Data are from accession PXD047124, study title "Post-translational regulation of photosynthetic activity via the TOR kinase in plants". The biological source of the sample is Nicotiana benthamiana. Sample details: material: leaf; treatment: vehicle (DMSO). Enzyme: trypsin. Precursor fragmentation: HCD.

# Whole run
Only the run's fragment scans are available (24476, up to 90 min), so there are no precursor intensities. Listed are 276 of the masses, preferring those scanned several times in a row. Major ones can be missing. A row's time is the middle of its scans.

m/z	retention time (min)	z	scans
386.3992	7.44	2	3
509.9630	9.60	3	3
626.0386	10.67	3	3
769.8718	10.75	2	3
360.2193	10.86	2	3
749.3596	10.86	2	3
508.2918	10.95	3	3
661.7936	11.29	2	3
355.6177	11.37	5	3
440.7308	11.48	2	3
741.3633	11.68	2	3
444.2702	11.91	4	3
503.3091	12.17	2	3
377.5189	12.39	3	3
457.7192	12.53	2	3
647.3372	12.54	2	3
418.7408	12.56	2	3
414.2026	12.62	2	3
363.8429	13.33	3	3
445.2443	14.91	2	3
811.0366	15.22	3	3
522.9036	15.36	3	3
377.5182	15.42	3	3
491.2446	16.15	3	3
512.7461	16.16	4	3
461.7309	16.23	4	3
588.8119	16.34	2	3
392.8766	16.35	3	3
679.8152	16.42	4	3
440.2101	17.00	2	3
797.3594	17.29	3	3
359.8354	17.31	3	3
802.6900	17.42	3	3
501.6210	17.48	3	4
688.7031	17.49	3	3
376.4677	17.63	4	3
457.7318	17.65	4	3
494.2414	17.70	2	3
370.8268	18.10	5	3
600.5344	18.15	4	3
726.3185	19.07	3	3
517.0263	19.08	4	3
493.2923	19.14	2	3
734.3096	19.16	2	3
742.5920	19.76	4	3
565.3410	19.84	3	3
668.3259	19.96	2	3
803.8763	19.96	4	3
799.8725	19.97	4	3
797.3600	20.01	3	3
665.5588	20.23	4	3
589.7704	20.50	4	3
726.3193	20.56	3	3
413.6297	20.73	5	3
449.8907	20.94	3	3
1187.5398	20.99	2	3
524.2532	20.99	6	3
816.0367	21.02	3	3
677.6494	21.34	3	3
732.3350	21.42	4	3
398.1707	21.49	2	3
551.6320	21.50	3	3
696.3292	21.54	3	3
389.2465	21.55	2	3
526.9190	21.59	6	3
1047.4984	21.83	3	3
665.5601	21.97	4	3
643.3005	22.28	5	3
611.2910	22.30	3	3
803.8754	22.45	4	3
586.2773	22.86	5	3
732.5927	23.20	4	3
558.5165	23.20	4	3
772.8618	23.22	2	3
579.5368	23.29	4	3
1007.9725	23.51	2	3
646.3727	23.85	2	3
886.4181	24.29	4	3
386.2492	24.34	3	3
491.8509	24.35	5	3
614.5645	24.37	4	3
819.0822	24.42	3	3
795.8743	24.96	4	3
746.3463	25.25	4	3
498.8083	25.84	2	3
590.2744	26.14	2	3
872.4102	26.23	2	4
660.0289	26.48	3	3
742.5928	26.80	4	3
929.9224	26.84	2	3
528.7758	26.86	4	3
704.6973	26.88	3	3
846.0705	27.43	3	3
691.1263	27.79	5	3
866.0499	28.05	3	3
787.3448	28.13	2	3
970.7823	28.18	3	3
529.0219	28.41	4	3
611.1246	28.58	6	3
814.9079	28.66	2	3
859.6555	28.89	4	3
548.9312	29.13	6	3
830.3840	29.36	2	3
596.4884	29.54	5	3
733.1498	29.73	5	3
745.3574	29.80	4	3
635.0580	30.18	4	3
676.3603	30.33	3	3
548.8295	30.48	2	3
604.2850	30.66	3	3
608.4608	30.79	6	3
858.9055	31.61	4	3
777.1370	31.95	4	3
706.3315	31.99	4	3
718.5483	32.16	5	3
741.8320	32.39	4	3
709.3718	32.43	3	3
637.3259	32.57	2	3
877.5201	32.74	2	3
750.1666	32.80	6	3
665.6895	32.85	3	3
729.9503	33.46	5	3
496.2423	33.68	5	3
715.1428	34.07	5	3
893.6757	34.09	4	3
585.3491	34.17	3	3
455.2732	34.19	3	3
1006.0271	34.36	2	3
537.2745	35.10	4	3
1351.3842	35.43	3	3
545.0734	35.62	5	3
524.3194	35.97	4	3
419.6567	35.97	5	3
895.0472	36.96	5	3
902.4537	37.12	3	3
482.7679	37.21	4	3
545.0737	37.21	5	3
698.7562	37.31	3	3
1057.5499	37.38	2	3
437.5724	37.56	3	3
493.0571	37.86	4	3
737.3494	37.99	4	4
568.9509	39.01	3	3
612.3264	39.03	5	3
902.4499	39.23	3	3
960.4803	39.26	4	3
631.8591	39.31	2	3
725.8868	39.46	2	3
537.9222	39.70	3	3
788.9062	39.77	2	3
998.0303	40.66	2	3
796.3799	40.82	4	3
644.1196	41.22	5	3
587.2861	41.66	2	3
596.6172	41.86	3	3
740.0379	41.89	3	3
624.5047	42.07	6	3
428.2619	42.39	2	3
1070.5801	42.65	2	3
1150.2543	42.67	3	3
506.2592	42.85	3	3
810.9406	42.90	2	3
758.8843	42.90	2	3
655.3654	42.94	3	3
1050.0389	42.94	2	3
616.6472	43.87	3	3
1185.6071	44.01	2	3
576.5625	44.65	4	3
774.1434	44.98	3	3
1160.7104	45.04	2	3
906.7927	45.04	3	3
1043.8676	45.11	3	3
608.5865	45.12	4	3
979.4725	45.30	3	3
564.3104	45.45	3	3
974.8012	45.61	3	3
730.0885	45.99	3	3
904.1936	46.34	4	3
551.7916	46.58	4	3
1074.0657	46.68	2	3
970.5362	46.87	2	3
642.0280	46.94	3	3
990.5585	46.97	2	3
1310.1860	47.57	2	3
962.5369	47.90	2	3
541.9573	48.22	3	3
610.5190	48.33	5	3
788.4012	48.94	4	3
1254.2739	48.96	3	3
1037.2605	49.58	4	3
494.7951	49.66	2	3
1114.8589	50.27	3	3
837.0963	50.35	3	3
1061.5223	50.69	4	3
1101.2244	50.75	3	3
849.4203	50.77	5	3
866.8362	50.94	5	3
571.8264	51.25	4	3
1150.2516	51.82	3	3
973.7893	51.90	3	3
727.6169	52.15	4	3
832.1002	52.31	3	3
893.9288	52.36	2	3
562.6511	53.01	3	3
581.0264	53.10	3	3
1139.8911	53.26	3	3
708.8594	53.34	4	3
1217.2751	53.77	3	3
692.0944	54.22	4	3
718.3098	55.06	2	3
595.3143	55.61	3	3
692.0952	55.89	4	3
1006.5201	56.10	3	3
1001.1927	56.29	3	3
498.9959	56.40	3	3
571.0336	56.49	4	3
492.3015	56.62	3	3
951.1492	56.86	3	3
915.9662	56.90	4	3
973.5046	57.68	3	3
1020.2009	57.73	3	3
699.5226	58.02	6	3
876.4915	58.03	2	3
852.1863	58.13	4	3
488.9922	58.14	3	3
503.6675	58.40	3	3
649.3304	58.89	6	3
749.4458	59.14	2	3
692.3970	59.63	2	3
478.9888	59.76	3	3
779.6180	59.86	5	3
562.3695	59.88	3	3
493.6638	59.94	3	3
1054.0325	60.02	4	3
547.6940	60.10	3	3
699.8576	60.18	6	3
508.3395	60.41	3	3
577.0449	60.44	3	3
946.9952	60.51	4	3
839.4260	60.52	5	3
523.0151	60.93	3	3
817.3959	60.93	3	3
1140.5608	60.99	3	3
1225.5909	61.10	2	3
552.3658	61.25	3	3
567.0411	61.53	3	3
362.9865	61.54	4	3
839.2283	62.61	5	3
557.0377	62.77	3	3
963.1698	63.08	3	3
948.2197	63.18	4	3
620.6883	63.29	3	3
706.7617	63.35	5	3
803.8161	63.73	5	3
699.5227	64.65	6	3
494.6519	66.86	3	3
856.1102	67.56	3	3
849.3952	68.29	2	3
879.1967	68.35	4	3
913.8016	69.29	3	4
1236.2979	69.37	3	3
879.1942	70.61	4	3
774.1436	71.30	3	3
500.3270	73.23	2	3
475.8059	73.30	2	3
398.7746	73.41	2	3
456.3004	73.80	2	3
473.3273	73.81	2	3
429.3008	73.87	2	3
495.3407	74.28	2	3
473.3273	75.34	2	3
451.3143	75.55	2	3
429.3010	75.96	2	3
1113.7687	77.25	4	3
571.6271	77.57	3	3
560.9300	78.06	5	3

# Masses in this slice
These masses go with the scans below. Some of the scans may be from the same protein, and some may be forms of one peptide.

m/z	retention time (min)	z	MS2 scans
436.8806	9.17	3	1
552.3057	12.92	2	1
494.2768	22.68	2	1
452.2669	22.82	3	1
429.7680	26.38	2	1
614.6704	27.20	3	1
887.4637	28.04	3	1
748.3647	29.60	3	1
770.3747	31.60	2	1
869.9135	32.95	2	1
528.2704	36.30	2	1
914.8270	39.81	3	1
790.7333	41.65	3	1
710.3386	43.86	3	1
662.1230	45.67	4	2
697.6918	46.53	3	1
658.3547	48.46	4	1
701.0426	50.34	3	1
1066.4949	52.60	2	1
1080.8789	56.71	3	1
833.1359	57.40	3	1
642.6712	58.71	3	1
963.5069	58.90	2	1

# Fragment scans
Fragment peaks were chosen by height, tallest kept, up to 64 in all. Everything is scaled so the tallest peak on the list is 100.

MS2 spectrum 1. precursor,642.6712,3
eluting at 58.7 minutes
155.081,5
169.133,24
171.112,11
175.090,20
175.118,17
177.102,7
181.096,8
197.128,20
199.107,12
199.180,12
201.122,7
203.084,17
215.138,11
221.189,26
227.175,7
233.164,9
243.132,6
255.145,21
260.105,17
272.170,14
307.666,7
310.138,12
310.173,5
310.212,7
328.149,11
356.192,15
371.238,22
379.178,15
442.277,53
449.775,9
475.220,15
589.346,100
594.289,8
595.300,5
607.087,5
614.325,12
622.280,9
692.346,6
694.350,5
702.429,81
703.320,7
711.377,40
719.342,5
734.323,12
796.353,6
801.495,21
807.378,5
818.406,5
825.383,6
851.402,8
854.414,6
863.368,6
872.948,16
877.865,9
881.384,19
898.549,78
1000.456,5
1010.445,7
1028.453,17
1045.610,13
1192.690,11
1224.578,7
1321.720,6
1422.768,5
Fragment ions: y1 +R at 175.12, y2 +P at 272.17, y3 +V at 371.24, y4 +A at 442.28, y5 +F at 589.35, y6 +L at 702.43, y7 +V at 801.50, y8 +P at 898.55, y8++ at 449.78, y9 +F at 1045.61, y10 +F at 1192.69, y11 +E at 1321.72, y12 +T at 1422.77, b2 +AM at 203.08, b3 +G at 260.11, b7 at 734.32, b8 +F at 881.38, b9 +F at 1028.45, b11 +PV at 1224.58, y2-NH3 at 255.15, b8-H2O at 863.37, b9-H2O at 1010.45, a2 at 175.09, a9 at 1000.46, internal PV-CO at 169.13, internal AV at 171.11, internal PT-H2O at 181.10, internal PV at 197.13, internal PT at 199.11, internal PTE-H2O at 310.14, internal PVL at 310.21, internal PTE at 328.15, internal FPTE at 475.22, internal PTEFFP at 719.34
Proposed peptide: AMGFPTEFFPVLFAVPR
Match probability: 0.99
From: Citrate synthase, glyoxysomal (LOC107815303, A0AC58TKB5, Nicotiana tabacum)

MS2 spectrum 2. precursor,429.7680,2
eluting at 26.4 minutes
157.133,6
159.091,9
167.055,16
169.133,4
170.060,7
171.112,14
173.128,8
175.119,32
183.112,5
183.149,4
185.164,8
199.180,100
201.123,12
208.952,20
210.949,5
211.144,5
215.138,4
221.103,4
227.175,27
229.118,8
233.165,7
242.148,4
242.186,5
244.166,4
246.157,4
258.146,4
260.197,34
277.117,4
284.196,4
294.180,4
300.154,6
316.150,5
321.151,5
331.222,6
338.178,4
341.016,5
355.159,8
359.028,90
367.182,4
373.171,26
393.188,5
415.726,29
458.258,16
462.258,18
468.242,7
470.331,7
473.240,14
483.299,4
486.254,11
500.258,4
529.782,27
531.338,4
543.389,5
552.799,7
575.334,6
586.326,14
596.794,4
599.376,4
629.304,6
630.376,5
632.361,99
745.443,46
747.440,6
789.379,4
Fragment ions: y2 +IK at 260.20, y4 +SD at 462.26, y5 +I at 575.33, y6 +G at 632.36, y7 +L at 745.44, b2 +LL at 227.18, b3 +G at 284.20, y2-H2O at 242.19, a2 at 199.18, internal GIS at 258.15, internal ISD at 316.15, internal GISD at 373.17
Proposed peptide: LLGISDIK
Match probability: 0.95
From: phosphoribosylaminoimidazole carboxylase (LOC104210402, A0A1U7UXY1, Nicotiana sylvestris)

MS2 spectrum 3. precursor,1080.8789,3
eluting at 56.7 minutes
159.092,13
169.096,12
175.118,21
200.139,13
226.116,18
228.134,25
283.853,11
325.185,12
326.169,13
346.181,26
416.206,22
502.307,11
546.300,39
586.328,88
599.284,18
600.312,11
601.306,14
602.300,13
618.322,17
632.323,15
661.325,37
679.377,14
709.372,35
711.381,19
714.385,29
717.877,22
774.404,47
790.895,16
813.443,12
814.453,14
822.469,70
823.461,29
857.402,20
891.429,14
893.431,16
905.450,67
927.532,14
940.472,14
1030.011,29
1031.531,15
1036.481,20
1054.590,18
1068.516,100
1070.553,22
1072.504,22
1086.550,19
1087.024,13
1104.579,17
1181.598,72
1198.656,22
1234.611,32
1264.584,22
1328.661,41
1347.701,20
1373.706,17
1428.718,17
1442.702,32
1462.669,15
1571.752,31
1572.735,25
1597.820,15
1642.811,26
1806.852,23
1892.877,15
Fragment ions: y1 +R at 175.12, y3 +GN at 346.18, y5 +SL at 546.30, y6 +D at 661.33, y7 +L at 774.40, y8 +M at 905.45, y9 +Y at 1068.52, y10 +L at 1181.60, y11 +F at 1328.66, y12 +N at 1442.70, y13 +E at 1571.75, y14 +A at 1642.81, y16 +SY at 1892.88, b4 at 416.21, b7 +PPV at 709.37, b8 +L at 822.47, b12 at 1234.61, b13 +L at 1347.70, b14++ +S at 717.88, b15 +Y at 1597.82, b19++ at 1030.01, b20++ +L at 1086.55, b15-NH3++ at 790.90, internal NL-CO at 200.14, internal NL at 228.13
Proposed peptide: MAGRPPVLPSNNLSYAENFLYMLDSLGNR picked at isotope +1
Match probability: 0.90
From: Citrate synthase, glyoxysomal (LOC107815303, A0AC58TKB5, Nicotiana tabacum)

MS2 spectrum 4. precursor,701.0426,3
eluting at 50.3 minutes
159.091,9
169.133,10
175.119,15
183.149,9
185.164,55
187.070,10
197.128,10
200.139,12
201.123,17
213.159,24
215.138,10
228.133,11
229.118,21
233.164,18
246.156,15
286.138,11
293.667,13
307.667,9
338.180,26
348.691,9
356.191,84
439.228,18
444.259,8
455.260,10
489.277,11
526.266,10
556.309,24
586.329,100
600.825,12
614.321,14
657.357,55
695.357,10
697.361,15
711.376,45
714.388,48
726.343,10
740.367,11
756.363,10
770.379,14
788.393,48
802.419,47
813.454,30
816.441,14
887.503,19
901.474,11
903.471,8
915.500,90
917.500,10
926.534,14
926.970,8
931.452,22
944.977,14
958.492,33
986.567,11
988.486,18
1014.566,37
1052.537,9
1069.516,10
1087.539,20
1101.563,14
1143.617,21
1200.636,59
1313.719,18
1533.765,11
Fragment ions: y3 +HSL at 356.19, y4 +V at 455.26, y4++ at 228.13, y5 +T at 556.31, y6 +T at 657.36, y7 +M at 788.39, y8 +L at 901.47, y9 +G at 958.49, y10 +E at 1087.54, y17++ at 944.98, b2 +VI at 213.16, b7 at 802.42, b8 +I at 915.50, b9 +V at 1014.57, b10 +E at 1143.62, b11 +G at 1200.64, b11++ at 600.83, b12 +L at 1313.72, y2-H2O at 201.12, y3-H2O at 338.18, y7-H2O at 770.38, y10-H2O at 1069.52, a2 at 185.16, a8 at 887.50, precursor-NH3+++ at 695.36, internal EG at 187.07, internal VE at 229.12, internal VEG at 286.14, internal TTVH at 439.23
Proposed peptide: VINDRFGIVEGLMTTVHSL
Match probability: 0.65
Competing matches: VINDRFGIVEGLMTTVHSI - 0.30
The sequence fits with Ile and with Leu.
From: Glyceraldehyde-3-phosphate dehydrogenase, cytosolic (GAPC, P09094, Nicotiana tabacum)

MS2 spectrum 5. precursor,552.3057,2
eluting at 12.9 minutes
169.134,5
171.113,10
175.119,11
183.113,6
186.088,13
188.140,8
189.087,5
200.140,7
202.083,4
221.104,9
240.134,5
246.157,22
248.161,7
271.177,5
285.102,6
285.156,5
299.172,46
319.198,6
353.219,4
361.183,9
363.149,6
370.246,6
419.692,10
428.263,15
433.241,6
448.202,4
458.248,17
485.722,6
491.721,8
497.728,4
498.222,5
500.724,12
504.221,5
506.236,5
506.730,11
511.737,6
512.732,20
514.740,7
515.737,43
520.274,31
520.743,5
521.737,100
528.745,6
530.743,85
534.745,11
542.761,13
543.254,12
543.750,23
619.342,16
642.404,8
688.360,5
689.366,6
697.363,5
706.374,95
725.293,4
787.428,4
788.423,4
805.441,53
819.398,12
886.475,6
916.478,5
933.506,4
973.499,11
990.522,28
Fragment ions: y2 +TK at 248.16, y3 +A at 319.20, y4 +N at 433.24, y5 +S at 520.27, y6 +V at 619.34, y7 +S at 706.37, y8 +V at 805.44, y9 +Q at 933.51, y10 +G at 990.52, b2 +LG at 171.11, b3 +Q at 299.17, y7-H2O at 688.36, y8-H2O at 787.43, y8-NH3 at 788.42, y9-NH3 at 916.48, y9-H2O++ at 458.25, y10-NH3 at 973.50, a3 at 271.18, internal GQV at 285.16
Proposed peptide: LGQVSVSNATK
Match probability: 0.99
From: Citrate synthase, glyoxysomal (LOC107815303, A0AC58TKB5, Nicotiana tabacum)

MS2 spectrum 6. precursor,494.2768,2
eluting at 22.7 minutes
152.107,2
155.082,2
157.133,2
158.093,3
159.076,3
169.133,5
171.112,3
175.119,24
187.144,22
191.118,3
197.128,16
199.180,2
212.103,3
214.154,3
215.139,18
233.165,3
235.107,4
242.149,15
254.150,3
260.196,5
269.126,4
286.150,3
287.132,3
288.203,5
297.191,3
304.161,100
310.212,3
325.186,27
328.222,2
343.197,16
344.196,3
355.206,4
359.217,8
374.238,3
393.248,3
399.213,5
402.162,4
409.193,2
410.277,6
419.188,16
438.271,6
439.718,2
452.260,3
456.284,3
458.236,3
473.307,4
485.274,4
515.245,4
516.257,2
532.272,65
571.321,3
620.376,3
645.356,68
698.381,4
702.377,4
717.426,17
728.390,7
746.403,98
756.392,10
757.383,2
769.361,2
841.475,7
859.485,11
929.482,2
Fragment ions: y1 +R at 175.12, y2 +E at 304.16, y3 +D at 419.19, y4 +I at 532.27, y5 +I at 645.36, y6 +T at 746.40, y7 +L at 859.49, b3 +GAL at 242.15, b4 +T at 343.20, b5 +I at 456.28, y1-NH3 at 158.09, y2-H2O at 286.15, y2-NH3 at 287.13, y3-NH3 at 402.16, y4-NH3 at 515.25, y6-H2O at 728.39, y7-H2O at 841.48, b4-H2O at 325.19, b5-H2O at 438.27, a3 at 214.15, precursor-H2O++ at 485.27, internal LT-CO at 187.14, internal LT-H2O at 197.13, internal LT at 215.14, internal LTI-H2O at 310.21, internal LTI at 328.22
Proposed peptide: GALTIIDER
Match probability: 0.99
From: Citrate synthase, glyoxysomal (LOC107815303, A0AC58TKB5, Nicotiana tabacum)

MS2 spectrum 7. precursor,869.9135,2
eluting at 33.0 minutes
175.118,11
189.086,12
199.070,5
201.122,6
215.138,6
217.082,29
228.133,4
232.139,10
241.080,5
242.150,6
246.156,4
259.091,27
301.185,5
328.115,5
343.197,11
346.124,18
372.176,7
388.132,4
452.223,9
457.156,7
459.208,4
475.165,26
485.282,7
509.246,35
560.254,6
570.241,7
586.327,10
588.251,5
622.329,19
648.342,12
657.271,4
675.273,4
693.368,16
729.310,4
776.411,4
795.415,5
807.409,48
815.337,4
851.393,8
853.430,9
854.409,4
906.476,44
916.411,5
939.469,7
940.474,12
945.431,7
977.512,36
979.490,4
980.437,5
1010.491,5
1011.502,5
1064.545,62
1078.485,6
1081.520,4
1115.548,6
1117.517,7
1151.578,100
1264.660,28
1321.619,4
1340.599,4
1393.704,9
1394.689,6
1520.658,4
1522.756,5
Fragment ions: y1 +R at 175.12, y2 +G at 232.14, y4 +GY at 452.22, y5 +G at 509.25, y6 +L at 622.33, y7 +A at 693.37, y8 +N at 807.41, y9 +V at 906.48, y10 +A at 977.51, y11 +S at 1064.55, y12 +S at 1151.58, y13 +L at 1264.66, y14 +E at 1393.70, y15 +E at 1522.76, b2 +SE at 217.08, b3 +E at 346.12, b4 +E at 475.17, b5 +L at 588.25, b6 +S at 675.27, b2-H2O at 199.07, b3-H2O at 328.12, b4-H2O at 457.16, b5-H2O at 570.24, b6-H2O at 657.27, b8-H2O at 815.34, a2 at 189.09, a5 at 560.25, internal LS at 201.12, internal LGG at 228.13, internal EE-H2O at 241.08, internal ALG at 242.15, internal EE at 259.09, internal EEL at 372.18, internal EEE at 388.13, internal EELS at 459.21
Proposed peptide: SEEELSSAVNALGGYGR
Match probability: 0.99
From: phosphoribosylaminoimidazole carboxylase (LOC104210402, A0A1U7UXY1, Nicotiana sylvestris)

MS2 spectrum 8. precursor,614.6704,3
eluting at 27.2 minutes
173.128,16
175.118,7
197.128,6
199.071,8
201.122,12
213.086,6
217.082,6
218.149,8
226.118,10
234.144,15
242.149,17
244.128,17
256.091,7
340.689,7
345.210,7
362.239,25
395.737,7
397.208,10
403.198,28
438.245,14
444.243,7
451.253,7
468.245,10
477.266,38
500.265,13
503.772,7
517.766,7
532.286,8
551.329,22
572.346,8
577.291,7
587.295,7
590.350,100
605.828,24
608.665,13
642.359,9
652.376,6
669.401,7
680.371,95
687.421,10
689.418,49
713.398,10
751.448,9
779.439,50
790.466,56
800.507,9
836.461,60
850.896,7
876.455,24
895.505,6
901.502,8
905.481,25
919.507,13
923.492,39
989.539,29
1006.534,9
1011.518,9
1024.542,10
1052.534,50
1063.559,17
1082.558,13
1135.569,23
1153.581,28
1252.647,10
Fragment ions: y2 +SK at 234.14, y3 +K at 362.24, y4 +D at 477.27, y5 +I at 590.35, y6 +V at 689.42, y6++ at 345.21, y7 +T at 790.47, y7++ at 395.74, y8 +E at 919.51, y9 +S at 1006.53, y9++ at 503.77, y10 +G at 1063.56, y10++ at 532.29, b4 at 438.25, b5 +L at 551.33, b6 +E at 680.37, b6++ at 340.69, b7 +V at 779.44, b8 +G at 836.46, b9 +S at 923.49, b10 +E at 1052.53, b11 +T at 1153.58, b11++ at 577.29, b12 +V at 1252.65, y8-H2O at 901.50, y8-H2O++ at 451.25, b9-H2O at 905.48, b10-H2O++ at 517.77, b11-H2O at 1135.57, a2 at 197.13, a6 at 652.38, a7 at 751.45, a10 at 1024.54, precursor-H2O+++ at 608.67, internal TV-CO at 173.13, internal SE-H2O at 199.07, internal TV at 201.12, internal SE at 217.08, internal DK at 244.13, internal IDKS at 444.24
Proposed peptide: (-17.03)-QIGRLEVGSETVIDKSK
Match probability: 0.99
From: Hydroxymethylglutaryl-CoA synthase (NbHMGS1a, A0A0H5AWB2, Nicotiana benthamiana)

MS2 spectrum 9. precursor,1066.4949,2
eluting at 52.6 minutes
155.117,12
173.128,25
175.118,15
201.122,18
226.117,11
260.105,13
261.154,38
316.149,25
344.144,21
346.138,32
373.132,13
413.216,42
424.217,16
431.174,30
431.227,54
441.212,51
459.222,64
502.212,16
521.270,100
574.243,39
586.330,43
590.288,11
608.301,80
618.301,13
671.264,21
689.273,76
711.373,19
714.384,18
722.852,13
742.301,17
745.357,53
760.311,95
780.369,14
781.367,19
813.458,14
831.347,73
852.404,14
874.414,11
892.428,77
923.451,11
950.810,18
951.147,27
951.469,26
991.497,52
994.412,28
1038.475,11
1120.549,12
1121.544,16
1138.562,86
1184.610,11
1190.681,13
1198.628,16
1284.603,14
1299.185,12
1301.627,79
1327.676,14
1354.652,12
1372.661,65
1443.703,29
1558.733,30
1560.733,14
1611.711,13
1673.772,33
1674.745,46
Fragment ions: y2 +NK at 261.15, y3 +Y at 424.22, y4 +P at 521.27, y5 +S at 608.30, y6 +H at 745.36, y7 +F at 892.43, y8 +V at 991.50, y9 +F at 1138.56, y10 +Y at 1301.63, y11 +A at 1372.66, y12 +A at 1443.70, y13 +D at 1558.73, b3 +(-17.03)-QFS at 346.14, b4 +I at 459.22, b5 +D at 574.24, b6 +D at 689.27, b7 +A at 760.31, b8 +A at 831.35, b9 +Y at 994.41, b14 at 1611.71, y5-H2O at 590.29, y7-H2O at 874.41, y9-H2O at 1120.55, y9-NH3 at 1121.54, y10-NH3 at 1284.60, y11-H2O at 1354.65, b4-H2O at 441.21, b6-H2O at 671.26, b7-H2O at 742.30, a4 at 431.23, internal SI-CO at 173.13, internal SI at 201.12, internal SID at 316.15, internal IDD at 344.14, internal DDAA at 373.13, internal SIDD at 431.17
Proposed peptide: (-17.03)-QFSIDDAAYFVFHSPYNK
Match probability: 0.99
From: Hydroxymethylglutaryl-CoA synthase (NbHMGS1a, A0A0H5AWB2, Nicotiana benthamiana)

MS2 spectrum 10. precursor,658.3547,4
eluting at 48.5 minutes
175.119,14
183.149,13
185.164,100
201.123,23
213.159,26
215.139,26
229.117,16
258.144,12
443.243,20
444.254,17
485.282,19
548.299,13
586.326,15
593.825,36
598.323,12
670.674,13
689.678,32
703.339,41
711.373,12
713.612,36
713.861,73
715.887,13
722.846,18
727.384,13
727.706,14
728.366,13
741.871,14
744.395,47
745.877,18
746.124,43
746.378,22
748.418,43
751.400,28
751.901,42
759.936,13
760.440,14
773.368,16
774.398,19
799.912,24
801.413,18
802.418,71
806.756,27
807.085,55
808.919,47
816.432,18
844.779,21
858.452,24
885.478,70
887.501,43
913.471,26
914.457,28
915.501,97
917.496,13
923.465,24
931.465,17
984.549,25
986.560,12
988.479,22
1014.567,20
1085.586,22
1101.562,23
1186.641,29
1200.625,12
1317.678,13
Fragment ions: y5 at 548.30, y7 +SL at 748.42, y8 +H at 885.48, y8++ at 443.24, y9 +V at 984.55, y10 +T at 1085.59, y11 +T at 1186.64, y11++ at 593.83, y12 +M at 1317.68, y13++ +L at 715.89, y14++ +G at 744.40, y15++ +E at 808.92, y16++ +V at 858.45, y22+++ at 806.76, b2 +VI at 213.16, b5 +NDR at 598.32, b7 +FG at 802.42, b8 +I at 915.50, b9 +V at 1014.57, b11 +EG at 1200.63, y2-NH3 at 258.14, y15-H2O++ at 799.91, b6-H2O at 727.38, b6-NH3 at 728.37, a2 at 185.16, a8 at 887.50, internal TV at 201.12, internal LT at 215.14, internal VE at 229.12, y22+++ isotope at 807.09
Proposed peptide: VINDRFGIVEGLMTTVHSLTATQK
Match probability: 0.70
Competing matches: VINDRFGIVEGLMTTVHSITATQK - 0.30
The sequence fits with Ile and with Leu.
From: Glyceraldehyde-3-phosphate dehydrogenase, cytosolic (GAPC, P09094, Nicotiana tabacum)

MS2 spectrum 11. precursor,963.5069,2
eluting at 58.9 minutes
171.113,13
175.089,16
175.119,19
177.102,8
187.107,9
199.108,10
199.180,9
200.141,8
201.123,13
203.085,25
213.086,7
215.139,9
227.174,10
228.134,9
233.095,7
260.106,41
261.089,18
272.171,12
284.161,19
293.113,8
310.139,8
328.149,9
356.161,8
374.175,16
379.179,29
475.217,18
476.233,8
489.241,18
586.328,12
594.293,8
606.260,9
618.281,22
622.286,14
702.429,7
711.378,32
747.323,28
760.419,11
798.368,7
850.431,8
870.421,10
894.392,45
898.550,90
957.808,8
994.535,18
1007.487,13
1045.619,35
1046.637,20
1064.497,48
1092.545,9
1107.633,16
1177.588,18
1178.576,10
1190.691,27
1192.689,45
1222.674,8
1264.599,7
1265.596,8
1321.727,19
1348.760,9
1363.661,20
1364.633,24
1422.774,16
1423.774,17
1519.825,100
Same neutral mass as scan 1, at another charge and at about the same time. Shared peaks include scan 1's y1, y2, y6, y8, y9, y10, y11 and y12.
Fragment ions: y1 +R at 175.12, y2 +P at 272.17, y6 at 702.43, y8 +PV at 898.55, y9 +F at 1045.62, y10 +F at 1192.69, y11 +E at 1321.73, y12 +T at 1422.77, y13 +P at 1519.83, y13++ at 760.42, b2 +AM at 203.09, b3 +G at 260.11, a2 at 175.09, internal PTE-H2O at 310.14, internal PTE at 328.15, internal FPTE at 475.22, internal PTEFF at 622.29, y12 isotope at 1423.77
Proposed peptide: AMGFPTEFFPVLFAVPR
Match probability: 0.99
From: Citrate synthase, glyoxysomal (LOC107815303, A0AC58TKB5, Nicotiana tabacum)

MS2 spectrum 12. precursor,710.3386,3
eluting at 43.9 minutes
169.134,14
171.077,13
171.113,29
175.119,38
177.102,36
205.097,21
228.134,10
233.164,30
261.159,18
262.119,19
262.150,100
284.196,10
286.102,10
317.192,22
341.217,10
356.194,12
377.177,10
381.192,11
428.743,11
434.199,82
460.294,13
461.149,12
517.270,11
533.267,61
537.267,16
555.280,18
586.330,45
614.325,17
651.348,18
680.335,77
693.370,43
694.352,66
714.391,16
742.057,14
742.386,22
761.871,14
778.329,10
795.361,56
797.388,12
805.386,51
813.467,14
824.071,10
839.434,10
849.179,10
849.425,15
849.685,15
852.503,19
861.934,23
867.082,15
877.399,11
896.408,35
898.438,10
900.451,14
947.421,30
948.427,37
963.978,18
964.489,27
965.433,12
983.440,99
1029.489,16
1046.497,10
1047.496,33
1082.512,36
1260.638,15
Fragment ions: y1 +R at 175.12, y2 +S at 262.15, y3 +D at 377.18, y4 +G at 434.20, y5 +V at 533.27, y6 +F at 680.34, y7 +D at 795.36, y8 +T at 896.41, y9 +S at 983.44, y10 +V at 1082.51, b2 +GI at 171.11, b3 +L at 284.20, b4 +G at 341.22, b9 at 948.43, b10 +V at 1047.50, y7-NH3 at 778.33, y9-H2O at 965.43, b10-H2O at 1029.49, internal GF-CO at 177.10, internal GF at 205.10, internal TEDD at 461.15
Proposed peptide: GILGFTEDDVVSTDFVGDSR
Match probability: 0.99
From: Glyceraldehyde-3-phosphate dehydrogenase, cytosolic (GAPC, P09094, Nicotiana tabacum)

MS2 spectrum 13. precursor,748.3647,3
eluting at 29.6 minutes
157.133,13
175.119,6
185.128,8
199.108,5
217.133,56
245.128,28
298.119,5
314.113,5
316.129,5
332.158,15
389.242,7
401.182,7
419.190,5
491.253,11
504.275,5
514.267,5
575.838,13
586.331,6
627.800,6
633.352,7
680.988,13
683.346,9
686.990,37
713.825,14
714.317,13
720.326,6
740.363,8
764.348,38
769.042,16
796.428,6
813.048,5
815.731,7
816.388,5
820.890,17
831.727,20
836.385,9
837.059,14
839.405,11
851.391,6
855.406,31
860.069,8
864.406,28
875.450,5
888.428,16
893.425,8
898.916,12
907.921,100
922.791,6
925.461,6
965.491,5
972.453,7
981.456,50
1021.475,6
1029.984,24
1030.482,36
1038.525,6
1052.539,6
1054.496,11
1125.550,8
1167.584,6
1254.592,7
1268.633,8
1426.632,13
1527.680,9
Fragment ions: y3 +LEK at 389.24, y7 at 875.45, y8 +Y at 1038.53, y9 +S at 1125.55, y10 +E at 1254.59, y10++ at 627.80, y12 +GD at 1426.63, y12++ at 713.83, y13 +T at 1527.68, y13++ at 764.35, y14++ +L at 820.89, y15++ +S at 864.41, y16++ +S at 907.92, y17++ +F at 981.46, y18++ +P at 1029.98, y18+++ at 686.99, b2 +LA at 185.13, y15-H2O++ at 855.41, y16-H2O++ at 898.92, y17-H2O++ at 972.45, a2 at 157.13, internal PF-CO at 217.13, internal PF at 245.13, internal PFS at 332.16, internal PFSS at 419.19, y18++ isotope at 1030.48
Proposed peptide: LAPFSSLTGDESYQSRDLEK
Match probability: 0.99
From: Hydroxymethylglutaryl-CoA synthase (NbHMGS1a, A0A0H5AWB2, Nicotiana benthamiana)

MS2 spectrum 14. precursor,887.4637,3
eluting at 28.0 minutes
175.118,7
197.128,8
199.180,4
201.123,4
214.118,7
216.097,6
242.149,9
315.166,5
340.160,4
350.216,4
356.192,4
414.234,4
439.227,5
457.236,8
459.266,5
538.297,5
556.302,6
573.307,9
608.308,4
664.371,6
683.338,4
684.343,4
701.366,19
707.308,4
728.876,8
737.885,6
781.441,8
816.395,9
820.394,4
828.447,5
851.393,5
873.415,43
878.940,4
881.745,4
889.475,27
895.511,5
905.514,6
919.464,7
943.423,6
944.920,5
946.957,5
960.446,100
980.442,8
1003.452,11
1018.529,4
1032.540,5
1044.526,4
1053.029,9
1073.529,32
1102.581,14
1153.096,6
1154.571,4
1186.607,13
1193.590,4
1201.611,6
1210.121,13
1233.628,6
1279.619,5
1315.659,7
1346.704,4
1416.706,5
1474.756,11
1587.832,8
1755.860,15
Fragment ions: y1 +R at 175.12, y4 +GNI at 459.27, y5 +N at 573.31, y6 +Q at 701.37, y7 +D at 816.40, y8 +G at 873.42, y9 +S at 960.45, y10 +I at 1073.53, y11 +L at 1186.61, y12 +E at 1315.66, y13 +T at 1416.71, y16 +PNQ at 1755.86, y17++ +H at 946.96, y19++ +VL at 1053.03, y20++ +V at 1102.58, y21++ +T at 1153.10, y22++ +N at 1210.12, b3 +AAV at 242.15, b4 +N at 356.19, b5 +T at 457.24, b6 +V at 556.30, b9 +VLH at 905.51, b14 at 1474.76, b14++ at 737.89, b15 +L at 1587.83, b20++ at 1044.53, y6-NH3 at 684.34, y9-NH3 at 943.42, y22-NH3++ at 1201.61, b5-H2O at 439.23, b6-H2O at 538.30, b14-H2O++ at 728.88, internal TV at 201.12, internal VN at 214.12, internal NT at 216.10, internal VNT at 315.17, internal PNQ at 340.16, internal VLH at 350.22, internal VNTV at 414.23
Proposed peptide: AAVNTVVLHPNQTELISGDQNGNIR
Match probability: 0.99
From: Target of rapamycin complex subunit LST8 (LOC104218311, A0A1U7VYJ0, Nicotiana sylvestris)

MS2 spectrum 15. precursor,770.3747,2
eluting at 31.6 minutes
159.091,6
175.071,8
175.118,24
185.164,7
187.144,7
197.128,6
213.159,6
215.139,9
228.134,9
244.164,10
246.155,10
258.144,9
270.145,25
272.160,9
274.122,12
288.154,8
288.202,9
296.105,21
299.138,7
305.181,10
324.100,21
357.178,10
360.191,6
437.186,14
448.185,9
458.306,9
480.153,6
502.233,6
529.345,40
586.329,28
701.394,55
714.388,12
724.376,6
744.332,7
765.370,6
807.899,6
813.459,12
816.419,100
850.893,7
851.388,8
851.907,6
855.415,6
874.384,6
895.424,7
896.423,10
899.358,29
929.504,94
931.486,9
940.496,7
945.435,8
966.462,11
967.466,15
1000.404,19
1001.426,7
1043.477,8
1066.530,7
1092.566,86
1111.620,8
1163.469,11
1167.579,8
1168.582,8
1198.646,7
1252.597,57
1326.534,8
Fragment ions: y1 +R at 175.12, y2 +L at 288.20, y4 +GI at 458.31, y5 +A at 529.35, y7 +GD at 701.39, y8 +D at 816.42, y9 +I at 929.50, y10 +Y at 1092.57, y11 +C(+57.02) at 1252.60, b2 +SS at 175.07, b3 +I at 288.15, b4 +C(+57.02) at 448.19, b3-H2O at 270.15, internal IC(+57.02) at 274.12, internal C(+57.02)Y-CO at 296.11, internal C(+57.02)Y at 324.10, internal DAGI at 357.18, internal IC(+57.02)Y at 437.19
Proposed peptide: SSIC(+57.02)YIDGDAGILR
Match probability: 0.99
From: Citrate synthase, glyoxysomal (LOC107815303, A0AC58TKB5, Nicotiana tabacum)

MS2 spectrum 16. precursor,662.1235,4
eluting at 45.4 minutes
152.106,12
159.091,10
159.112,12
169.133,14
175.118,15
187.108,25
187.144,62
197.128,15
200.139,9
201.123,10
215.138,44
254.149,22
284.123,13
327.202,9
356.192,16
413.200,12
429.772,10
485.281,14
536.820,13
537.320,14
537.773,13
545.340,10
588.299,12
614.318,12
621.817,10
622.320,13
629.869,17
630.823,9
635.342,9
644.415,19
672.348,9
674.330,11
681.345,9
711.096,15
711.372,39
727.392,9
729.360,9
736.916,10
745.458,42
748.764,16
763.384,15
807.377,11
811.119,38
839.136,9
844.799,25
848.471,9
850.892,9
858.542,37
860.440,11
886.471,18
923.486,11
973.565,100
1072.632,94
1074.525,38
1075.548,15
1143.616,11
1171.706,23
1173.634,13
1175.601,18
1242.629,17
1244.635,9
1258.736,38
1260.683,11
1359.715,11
Fragment ions: y4 at 545.34, y5 +V at 644.42, y6 +T at 745.46, y7 +L at 858.54, y7++ at 429.77, y8 +D at 973.57, y9 +V at 1072.63, y9++ at 536.82, y10 +V at 1171.71, y11 +S at 1258.74, y11++ at 629.87, y13++ +DV at 736.92, y22+++ at 811.12, y23+++ +T at 844.80, b2 +LT at 215.14, b11 at 1173.63, b2-H2O at 197.13, b3-H2O at 254.15, a2 at 187.14, internal VS-CO at 159.11, internal VS at 187.11, internal TV at 201.12, internal PTVD at 413.20, y9++ isotope at 537.32
Proposed peptide: LTGMAFRVPTVDVSVVDLTVRLEK
Match probability: 0.90
From: Glyceraldehyde-3-phosphate dehydrogenase, cytosolic (GAPC, P09094, Nicotiana tabacum)

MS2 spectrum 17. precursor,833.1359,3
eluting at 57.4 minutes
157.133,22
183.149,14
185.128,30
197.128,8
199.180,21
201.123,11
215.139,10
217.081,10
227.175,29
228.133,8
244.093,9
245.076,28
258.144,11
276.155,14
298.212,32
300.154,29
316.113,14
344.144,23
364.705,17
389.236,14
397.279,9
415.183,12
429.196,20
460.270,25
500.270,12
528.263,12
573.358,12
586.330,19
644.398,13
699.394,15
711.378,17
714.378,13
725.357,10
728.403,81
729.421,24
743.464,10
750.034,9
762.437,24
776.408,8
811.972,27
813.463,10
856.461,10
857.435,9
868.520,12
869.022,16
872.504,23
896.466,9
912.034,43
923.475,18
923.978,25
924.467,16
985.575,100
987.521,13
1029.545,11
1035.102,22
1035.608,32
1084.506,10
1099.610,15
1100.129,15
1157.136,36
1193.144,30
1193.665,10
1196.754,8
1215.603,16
Fragment ions: y2 +EK at 276.16, y3 +L at 389.24, y4 +A at 460.27, y5 +I at 573.36, y6 +A at 644.40, y7 +V at 743.46, y8 +E at 872.50, y9 +I at 985.58, y14++ at 762.44, y15++ +V at 811.97, y16++ +I at 868.52, y17++ +S at 912.03, y19++ +VF at 1035.10, y20++ +E at 1099.61, y21++ +D at 1157.14, b2 +LA at 185.13, b3 +D at 300.15, b4 +E at 429.20, b5 +V at 528.26, y2-H2O at 258.14, b8-H2O at 857.44, a2 at 157.13, a5 at 500.27, internal LI-CO at 199.18, internal SI at 201.12, internal DE-CO at 217.08, internal LI at 227.18, internal DE at 245.08, internal IAL at 298.21, internal ADE at 316.11, internal DEV at 344.14, internal ADEV at 415.18, y16++ isotope at 869.02, y19++ isotope at 1035.61
Proposed peptide: LADEVFSIVGRDPLIEVAIALEK
Match probability: 0.99
From: Citrate synthase, glyoxysomal (LOC107815303, A0AC58TKB5, Nicotiana tabacum)

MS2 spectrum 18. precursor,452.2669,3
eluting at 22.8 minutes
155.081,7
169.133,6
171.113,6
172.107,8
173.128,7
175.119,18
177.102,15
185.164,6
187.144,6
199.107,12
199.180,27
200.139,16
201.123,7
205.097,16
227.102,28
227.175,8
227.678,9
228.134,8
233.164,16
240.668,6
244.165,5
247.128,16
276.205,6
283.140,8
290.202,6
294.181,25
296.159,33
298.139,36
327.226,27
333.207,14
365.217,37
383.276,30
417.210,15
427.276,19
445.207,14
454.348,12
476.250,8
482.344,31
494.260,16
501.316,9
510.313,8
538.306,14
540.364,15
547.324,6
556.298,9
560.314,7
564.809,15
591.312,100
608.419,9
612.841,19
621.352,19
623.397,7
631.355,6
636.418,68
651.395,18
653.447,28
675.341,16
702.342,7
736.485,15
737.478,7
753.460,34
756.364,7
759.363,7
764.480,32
Fragment ions: y2 +FK at 294.18, y3 +A at 365.22, y4 +E at 494.26, y5 +P at 591.31, y5++ at 296.16, y10++ at 564.81, y11++ +L at 621.35, b2 +LL at 227.18, b3 +R at 383.28, b4 +V at 482.34, b5++ +P at 290.20, b6 +G at 636.42, b7 +Q at 764.48, y4-H2O at 476.25, y6-NH3 at 702.34, y7-NH3 at 759.36, y10-NH3++ at 556.30, y11-NH3++ at 612.84, b4-NH3++ at 233.16, a2 at 199.18, a4 at 454.35, a6 at 608.42, a7 at 736.49, internal PG at 155.08, internal PE-CO at 199.11, internal PE at 227.10, internal PGQ at 283.14, internal PEA at 298.14, internal PEAF at 445.21
Proposed peptide: LLRVPGQPEAFK
Match probability: 0.99
From: Histone-lysine N-methyltransferase, H3 lysine-9 specific SUVH1 (SUVH1, Q93YF5, Nicotiana tabacum)

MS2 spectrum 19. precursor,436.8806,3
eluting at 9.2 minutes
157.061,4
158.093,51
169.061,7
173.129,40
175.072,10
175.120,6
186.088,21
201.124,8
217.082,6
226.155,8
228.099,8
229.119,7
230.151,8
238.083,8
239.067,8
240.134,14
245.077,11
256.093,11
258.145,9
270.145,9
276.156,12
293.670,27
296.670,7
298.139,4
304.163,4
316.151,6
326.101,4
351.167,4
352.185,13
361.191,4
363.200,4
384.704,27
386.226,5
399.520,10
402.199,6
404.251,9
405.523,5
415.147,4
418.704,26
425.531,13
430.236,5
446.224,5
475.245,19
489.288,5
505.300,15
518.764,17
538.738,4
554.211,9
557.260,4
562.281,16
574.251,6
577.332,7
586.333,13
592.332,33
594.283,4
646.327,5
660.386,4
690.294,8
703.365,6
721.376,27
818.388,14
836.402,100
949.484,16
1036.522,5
Fragment ions: y2 +EK at 276.16, y3 +K at 404.25, y4 +T at 505.30, y5 +S at 592.33, y5++ at 296.67, y6 +E at 721.38, y6++ at 361.19, y7 +D at 836.40, y7++ at 418.70, y8 +I at 949.48, y8++ at 475.25, y9 +S at 1036.52, y9++ at 518.76, y10++ +S at 562.28, b2 +NA at 186.09, y2-H2O at 258.15, y6-H2O at 703.37, y6-H2O++ at 352.19, y7-H2O at 818.39, b2-NH3 at 169.06, b3-NH3 at 256.09, a2 at 158.09, internal SS-H2O at 157.06, internal SI-CO at 173.13, internal SS at 175.07, internal SI at 201.12, internal ES at 217.08, internal ID at 229.12, internal TK at 230.15, internal DE at 245.08, internal SID-H2O at 298.14, internal SID at 316.15, internal ESTK at 446.22
Proposed peptide: NASSIDESTKEK
Match probability: 0.99
From: Hydroxymethylglutaryl-CoA synthase (NbHMGS1a, A0A0H5AWB2, Nicotiana benthamiana)

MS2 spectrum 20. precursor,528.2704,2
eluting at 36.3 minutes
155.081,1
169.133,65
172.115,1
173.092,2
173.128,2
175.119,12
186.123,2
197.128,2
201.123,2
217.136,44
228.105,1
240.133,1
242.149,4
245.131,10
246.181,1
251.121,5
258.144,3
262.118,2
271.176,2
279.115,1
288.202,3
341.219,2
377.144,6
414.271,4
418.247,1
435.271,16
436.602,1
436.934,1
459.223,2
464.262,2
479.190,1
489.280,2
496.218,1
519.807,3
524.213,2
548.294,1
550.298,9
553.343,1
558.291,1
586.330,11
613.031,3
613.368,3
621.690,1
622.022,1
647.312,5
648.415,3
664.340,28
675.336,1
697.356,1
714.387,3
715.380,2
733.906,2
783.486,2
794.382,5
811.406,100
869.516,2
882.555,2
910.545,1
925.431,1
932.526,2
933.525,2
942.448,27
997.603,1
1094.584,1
Fragment ions: y1 +R at 175.12, y2 +I at 288.20, y3 +F at 435.27, y4 +D at 550.30, y5 +N at 664.34, y6 +F at 811.41, y7 +M at 942.45, b2 +LM at 245.13, y2-NH3 at 271.18, y3-NH3 at 418.25, y5-NH3 at 647.31, y6-NH3 at 794.38, a2 at 217.14, internal MF-CO at 251.12, internal FN at 262.12, internal MF at 279.12, internal FND at 377.14, internal FNDF at 524.21
Proposed peptide: LMFNDFIR
Match probability: 0.99
From: Hydroxymethylglutaryl-CoA synthase (NbHMGS1a, A0A0H5AWB2, Nicotiana benthamiana)

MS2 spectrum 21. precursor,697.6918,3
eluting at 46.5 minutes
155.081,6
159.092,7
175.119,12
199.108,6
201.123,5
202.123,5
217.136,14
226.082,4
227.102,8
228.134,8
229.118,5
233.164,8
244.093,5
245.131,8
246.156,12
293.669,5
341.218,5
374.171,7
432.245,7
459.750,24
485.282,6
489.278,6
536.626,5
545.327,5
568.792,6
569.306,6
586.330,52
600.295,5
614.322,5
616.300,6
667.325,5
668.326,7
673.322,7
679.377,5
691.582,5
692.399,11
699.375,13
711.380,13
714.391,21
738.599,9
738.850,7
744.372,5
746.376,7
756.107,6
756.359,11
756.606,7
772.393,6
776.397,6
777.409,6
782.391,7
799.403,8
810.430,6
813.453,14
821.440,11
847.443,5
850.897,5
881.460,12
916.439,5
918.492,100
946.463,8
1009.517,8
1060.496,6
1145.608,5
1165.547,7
Fragment ions: y4 at 432.25, y5 +I at 545.33, y6 +F at 692.40, y7 +E at 821.44, y8 +P at 918.49, y8++ at 459.75, y10 +NI at 1145.61, b2 +ML at 245.13, b9 at 946.46, b10 +N at 1060.50, b8-H2O at 799.40, a2 at 217.14, internal PEF at 374.17, internal PEFIE at 616.30, internal PEFIEG at 673.32
Proposed peptide: MLSEIGSVENIPEFIEGVK
Match probability: 0.90
From: Citrate synthase, glyoxysomal (LOC107815303, A0AC58TKB5, Nicotiana tabacum)

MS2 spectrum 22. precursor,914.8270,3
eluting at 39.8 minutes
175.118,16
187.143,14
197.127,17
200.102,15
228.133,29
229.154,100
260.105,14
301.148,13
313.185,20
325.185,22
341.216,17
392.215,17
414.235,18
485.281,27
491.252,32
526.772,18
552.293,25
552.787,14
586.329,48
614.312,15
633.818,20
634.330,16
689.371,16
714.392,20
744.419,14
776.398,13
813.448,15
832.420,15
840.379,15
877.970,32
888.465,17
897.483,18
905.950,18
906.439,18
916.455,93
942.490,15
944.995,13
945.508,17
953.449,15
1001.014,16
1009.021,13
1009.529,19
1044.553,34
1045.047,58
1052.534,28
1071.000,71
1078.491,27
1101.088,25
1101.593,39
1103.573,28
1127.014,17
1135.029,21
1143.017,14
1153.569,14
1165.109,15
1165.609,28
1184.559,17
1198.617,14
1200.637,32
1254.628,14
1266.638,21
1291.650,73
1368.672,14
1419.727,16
Fragment ions: y7 at 840.38, y8 +I at 953.45, y11 +PQI at 1291.65, y12 +K at 1419.73, y15++ +INE at 888.47, y16++ +L at 945.00, y17++ +Q at 1009.02, y18++ +A at 1044.55, y19++ +L at 1101.09, y20++ +Q at 1165.11, y21++ +A at 1200.64, b4 at 414.24, b2-H2O at 197.13, b3-H2O at 325.19, a2 at 187.14, internal TQA at 301.15, internal AQL at 313.19, internal LIN at 341.22, y17++ isotope at 1009.53, y18++ isotope at 1045.05, y19++ isotope at 1101.59, y20++ isotope at 1165.61
Proposed peptide: LTQAQLAQLINEKPQIIQEYESGK
Match probability: 0.90
From: Multiprotein-bridging factor 1b-like (LOC104233774, A0A1U7X763, Nicotiana sylvestris)

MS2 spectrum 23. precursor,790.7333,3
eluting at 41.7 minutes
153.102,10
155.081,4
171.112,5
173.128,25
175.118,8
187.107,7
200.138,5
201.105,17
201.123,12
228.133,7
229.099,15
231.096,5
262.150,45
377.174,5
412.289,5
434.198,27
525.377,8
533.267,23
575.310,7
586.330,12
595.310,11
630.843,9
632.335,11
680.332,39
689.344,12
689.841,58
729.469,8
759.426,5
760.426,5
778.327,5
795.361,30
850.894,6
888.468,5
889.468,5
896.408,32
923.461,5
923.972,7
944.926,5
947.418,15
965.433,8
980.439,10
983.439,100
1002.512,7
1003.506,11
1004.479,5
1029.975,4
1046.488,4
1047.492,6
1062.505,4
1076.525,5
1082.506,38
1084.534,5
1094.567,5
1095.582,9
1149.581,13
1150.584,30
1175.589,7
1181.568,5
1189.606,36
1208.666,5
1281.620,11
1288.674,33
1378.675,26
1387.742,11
Compared with scan 12, this peptide measures about 241.18 Da heavier. The peaks in common include scan 12's y3, y4, y5, y6, y7, y8, y9 and y10. Shifted by that mass: scan 12's b2 to 412.29 (b4 here), b3 to 525.38 (b5 here), b9 to 1189.61 (b11 here), b10 to 1288.67 (b12 here).
Fragment ions: y1 +R at 175.12, y2 +S at 262.15, y3 +D at 377.17, y4 +G at 434.20, y5 +V at 533.27, y6 +F at 680.33, y7 +D at 795.36, y8 +T at 896.41, y9 +S at 983.44, y10 +V at 1082.51, y11 +V at 1181.57, b4 at 412.29, b5 +L at 525.38, b7 +GF at 729.47, b11 at 1189.61, b11++ at 595.31, b12 +V at 1288.67, b13 +V at 1387.74, y7-NH3 at 778.33, y9-H2O at 965.43, internal GI at 171.11, internal VS at 187.11, internal TE at 231.10
Proposed peptide: LKGILGFTEDDVVSTDFVGDSR
Match probability: 0.99
From: Glyceraldehyde-3-phosphate dehydrogenase, cytosolic (GAPC, P09094, Nicotiana tabacum)

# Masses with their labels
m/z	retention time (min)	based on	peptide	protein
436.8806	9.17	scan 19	NASSIDESTKEK	NbHMGS1a
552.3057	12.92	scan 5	LGQVSVSNATK	Citrate synthase, glyoxysomal (A0AC58TKB5)
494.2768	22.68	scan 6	GALTIIDER	Citrate synthase, glyoxysomal (A0AC58TKB5)
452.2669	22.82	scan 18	LLRVPGQPEAFK	SUVH1
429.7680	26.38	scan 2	LLGISDIK	phosphoribosylaminoimidazole carboxylase (A0A1U7UXY1)
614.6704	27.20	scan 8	(-17.03)-QIGRLEVGSETVIDKSK	NbHMGS1a
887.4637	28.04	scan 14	AAVNTVVLHPNQTELISGDQNGNIR	Target of rapamycin complex subunit LST8 (A0A1U7VYJ0)
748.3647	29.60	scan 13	LAPFSSLTGDESYQSRDLEK	NbHMGS1a
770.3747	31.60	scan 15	SSIC(+57.02)YIDGDAGILR	Citrate synthase, glyoxysomal (A0AC58TKB5)
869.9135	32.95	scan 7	SEEELSSAVNALGGYGR	phosphoribosylaminoimidazole carboxylase (A0A1U7UXY1)
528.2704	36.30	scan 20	LMFNDFIR	NbHMGS1a
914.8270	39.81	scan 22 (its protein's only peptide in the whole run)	LTQAQLAQLINEKPQIIQEYESGK	Multiprotein-bridging factor 1b-like (A0A1U7X763) (rests on one peptide)
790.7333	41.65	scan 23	LKGILGFTEDDVVSTDFVGDSR	GAPC
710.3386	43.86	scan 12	GILGFTEDDVVSTDFVGDSR	GAPC
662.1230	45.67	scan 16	LTGMAFRVPTVDVSVVDLTVRLEK	GAPC
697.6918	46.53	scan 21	MLSEIGSVENIPEFIEGVK	Citrate synthase, glyoxysomal (A0AC58TKB5)
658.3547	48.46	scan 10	VINDRFGIVEGLMTTVHSLTATQK (I or L uncertain)	GAPC
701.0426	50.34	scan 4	VINDRFGIVEGLMTTVHSL (I or L uncertain)	GAPC
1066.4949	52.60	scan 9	(-17.03)-QFSIDDAAYFVFHSPYNK	NbHMGS1a
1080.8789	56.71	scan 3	MAGRPPVLPSNNLSYAENFLYMLDSLGNR picked at isotope +1	Citrate synthase, glyoxysomal (A0AC58TKB5)
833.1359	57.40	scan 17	LADEVFSIVGRDPLIEVAIALEK	Citrate synthase, glyoxysomal (A0AC58TKB5)
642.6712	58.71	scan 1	AMGFPTEFFPVLFAVPR	Citrate synthase, glyoxysomal (A0AC58TKB5)
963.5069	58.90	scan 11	AMGFPTEFFPVLFAVPR	Citrate synthase, glyoxysomal (A0AC58TKB5)

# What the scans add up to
- Scans 1, 3, 5, 6, 11, 15, 17 and 21: 7 peptides of Citrate synthase, glyoxysomal (LOC107815303, A0AC58TKB5, Nicotiana tabacum). These scans cover residues 52-60, 107-120, 239-267, 334-352, 379-401, 428-444 and 493-503 of its 511 residues.
- Scans 2 and 7: 2 peptides of phosphoribosylaminoimidazole carboxylase (LOC104210402, A0A1U7UXY1, Nicotiana sylvestris). These scans cover residues 237-253 and 594-601 of its 635 residues.
- Scans 4, 10, 12, 16 and 23: 5 peptides of Glyceraldehyde-3-phosphate dehydrogenase, cytosolic (GAPC, P09094, Nicotiana tabacum). These scans cover residues 154-177, 219-242 and 261-282 of its 326 residues.
- Scans 8, 9, 13, 19 and 20: 5 peptides of Hydroxymethylglutaryl-CoA synthase (NbHMGS1a, A0A0H5AWB2, Nicotiana benthamiana). These scans cover residues 77-93, 238-255 and 264-303 of its 462 residues.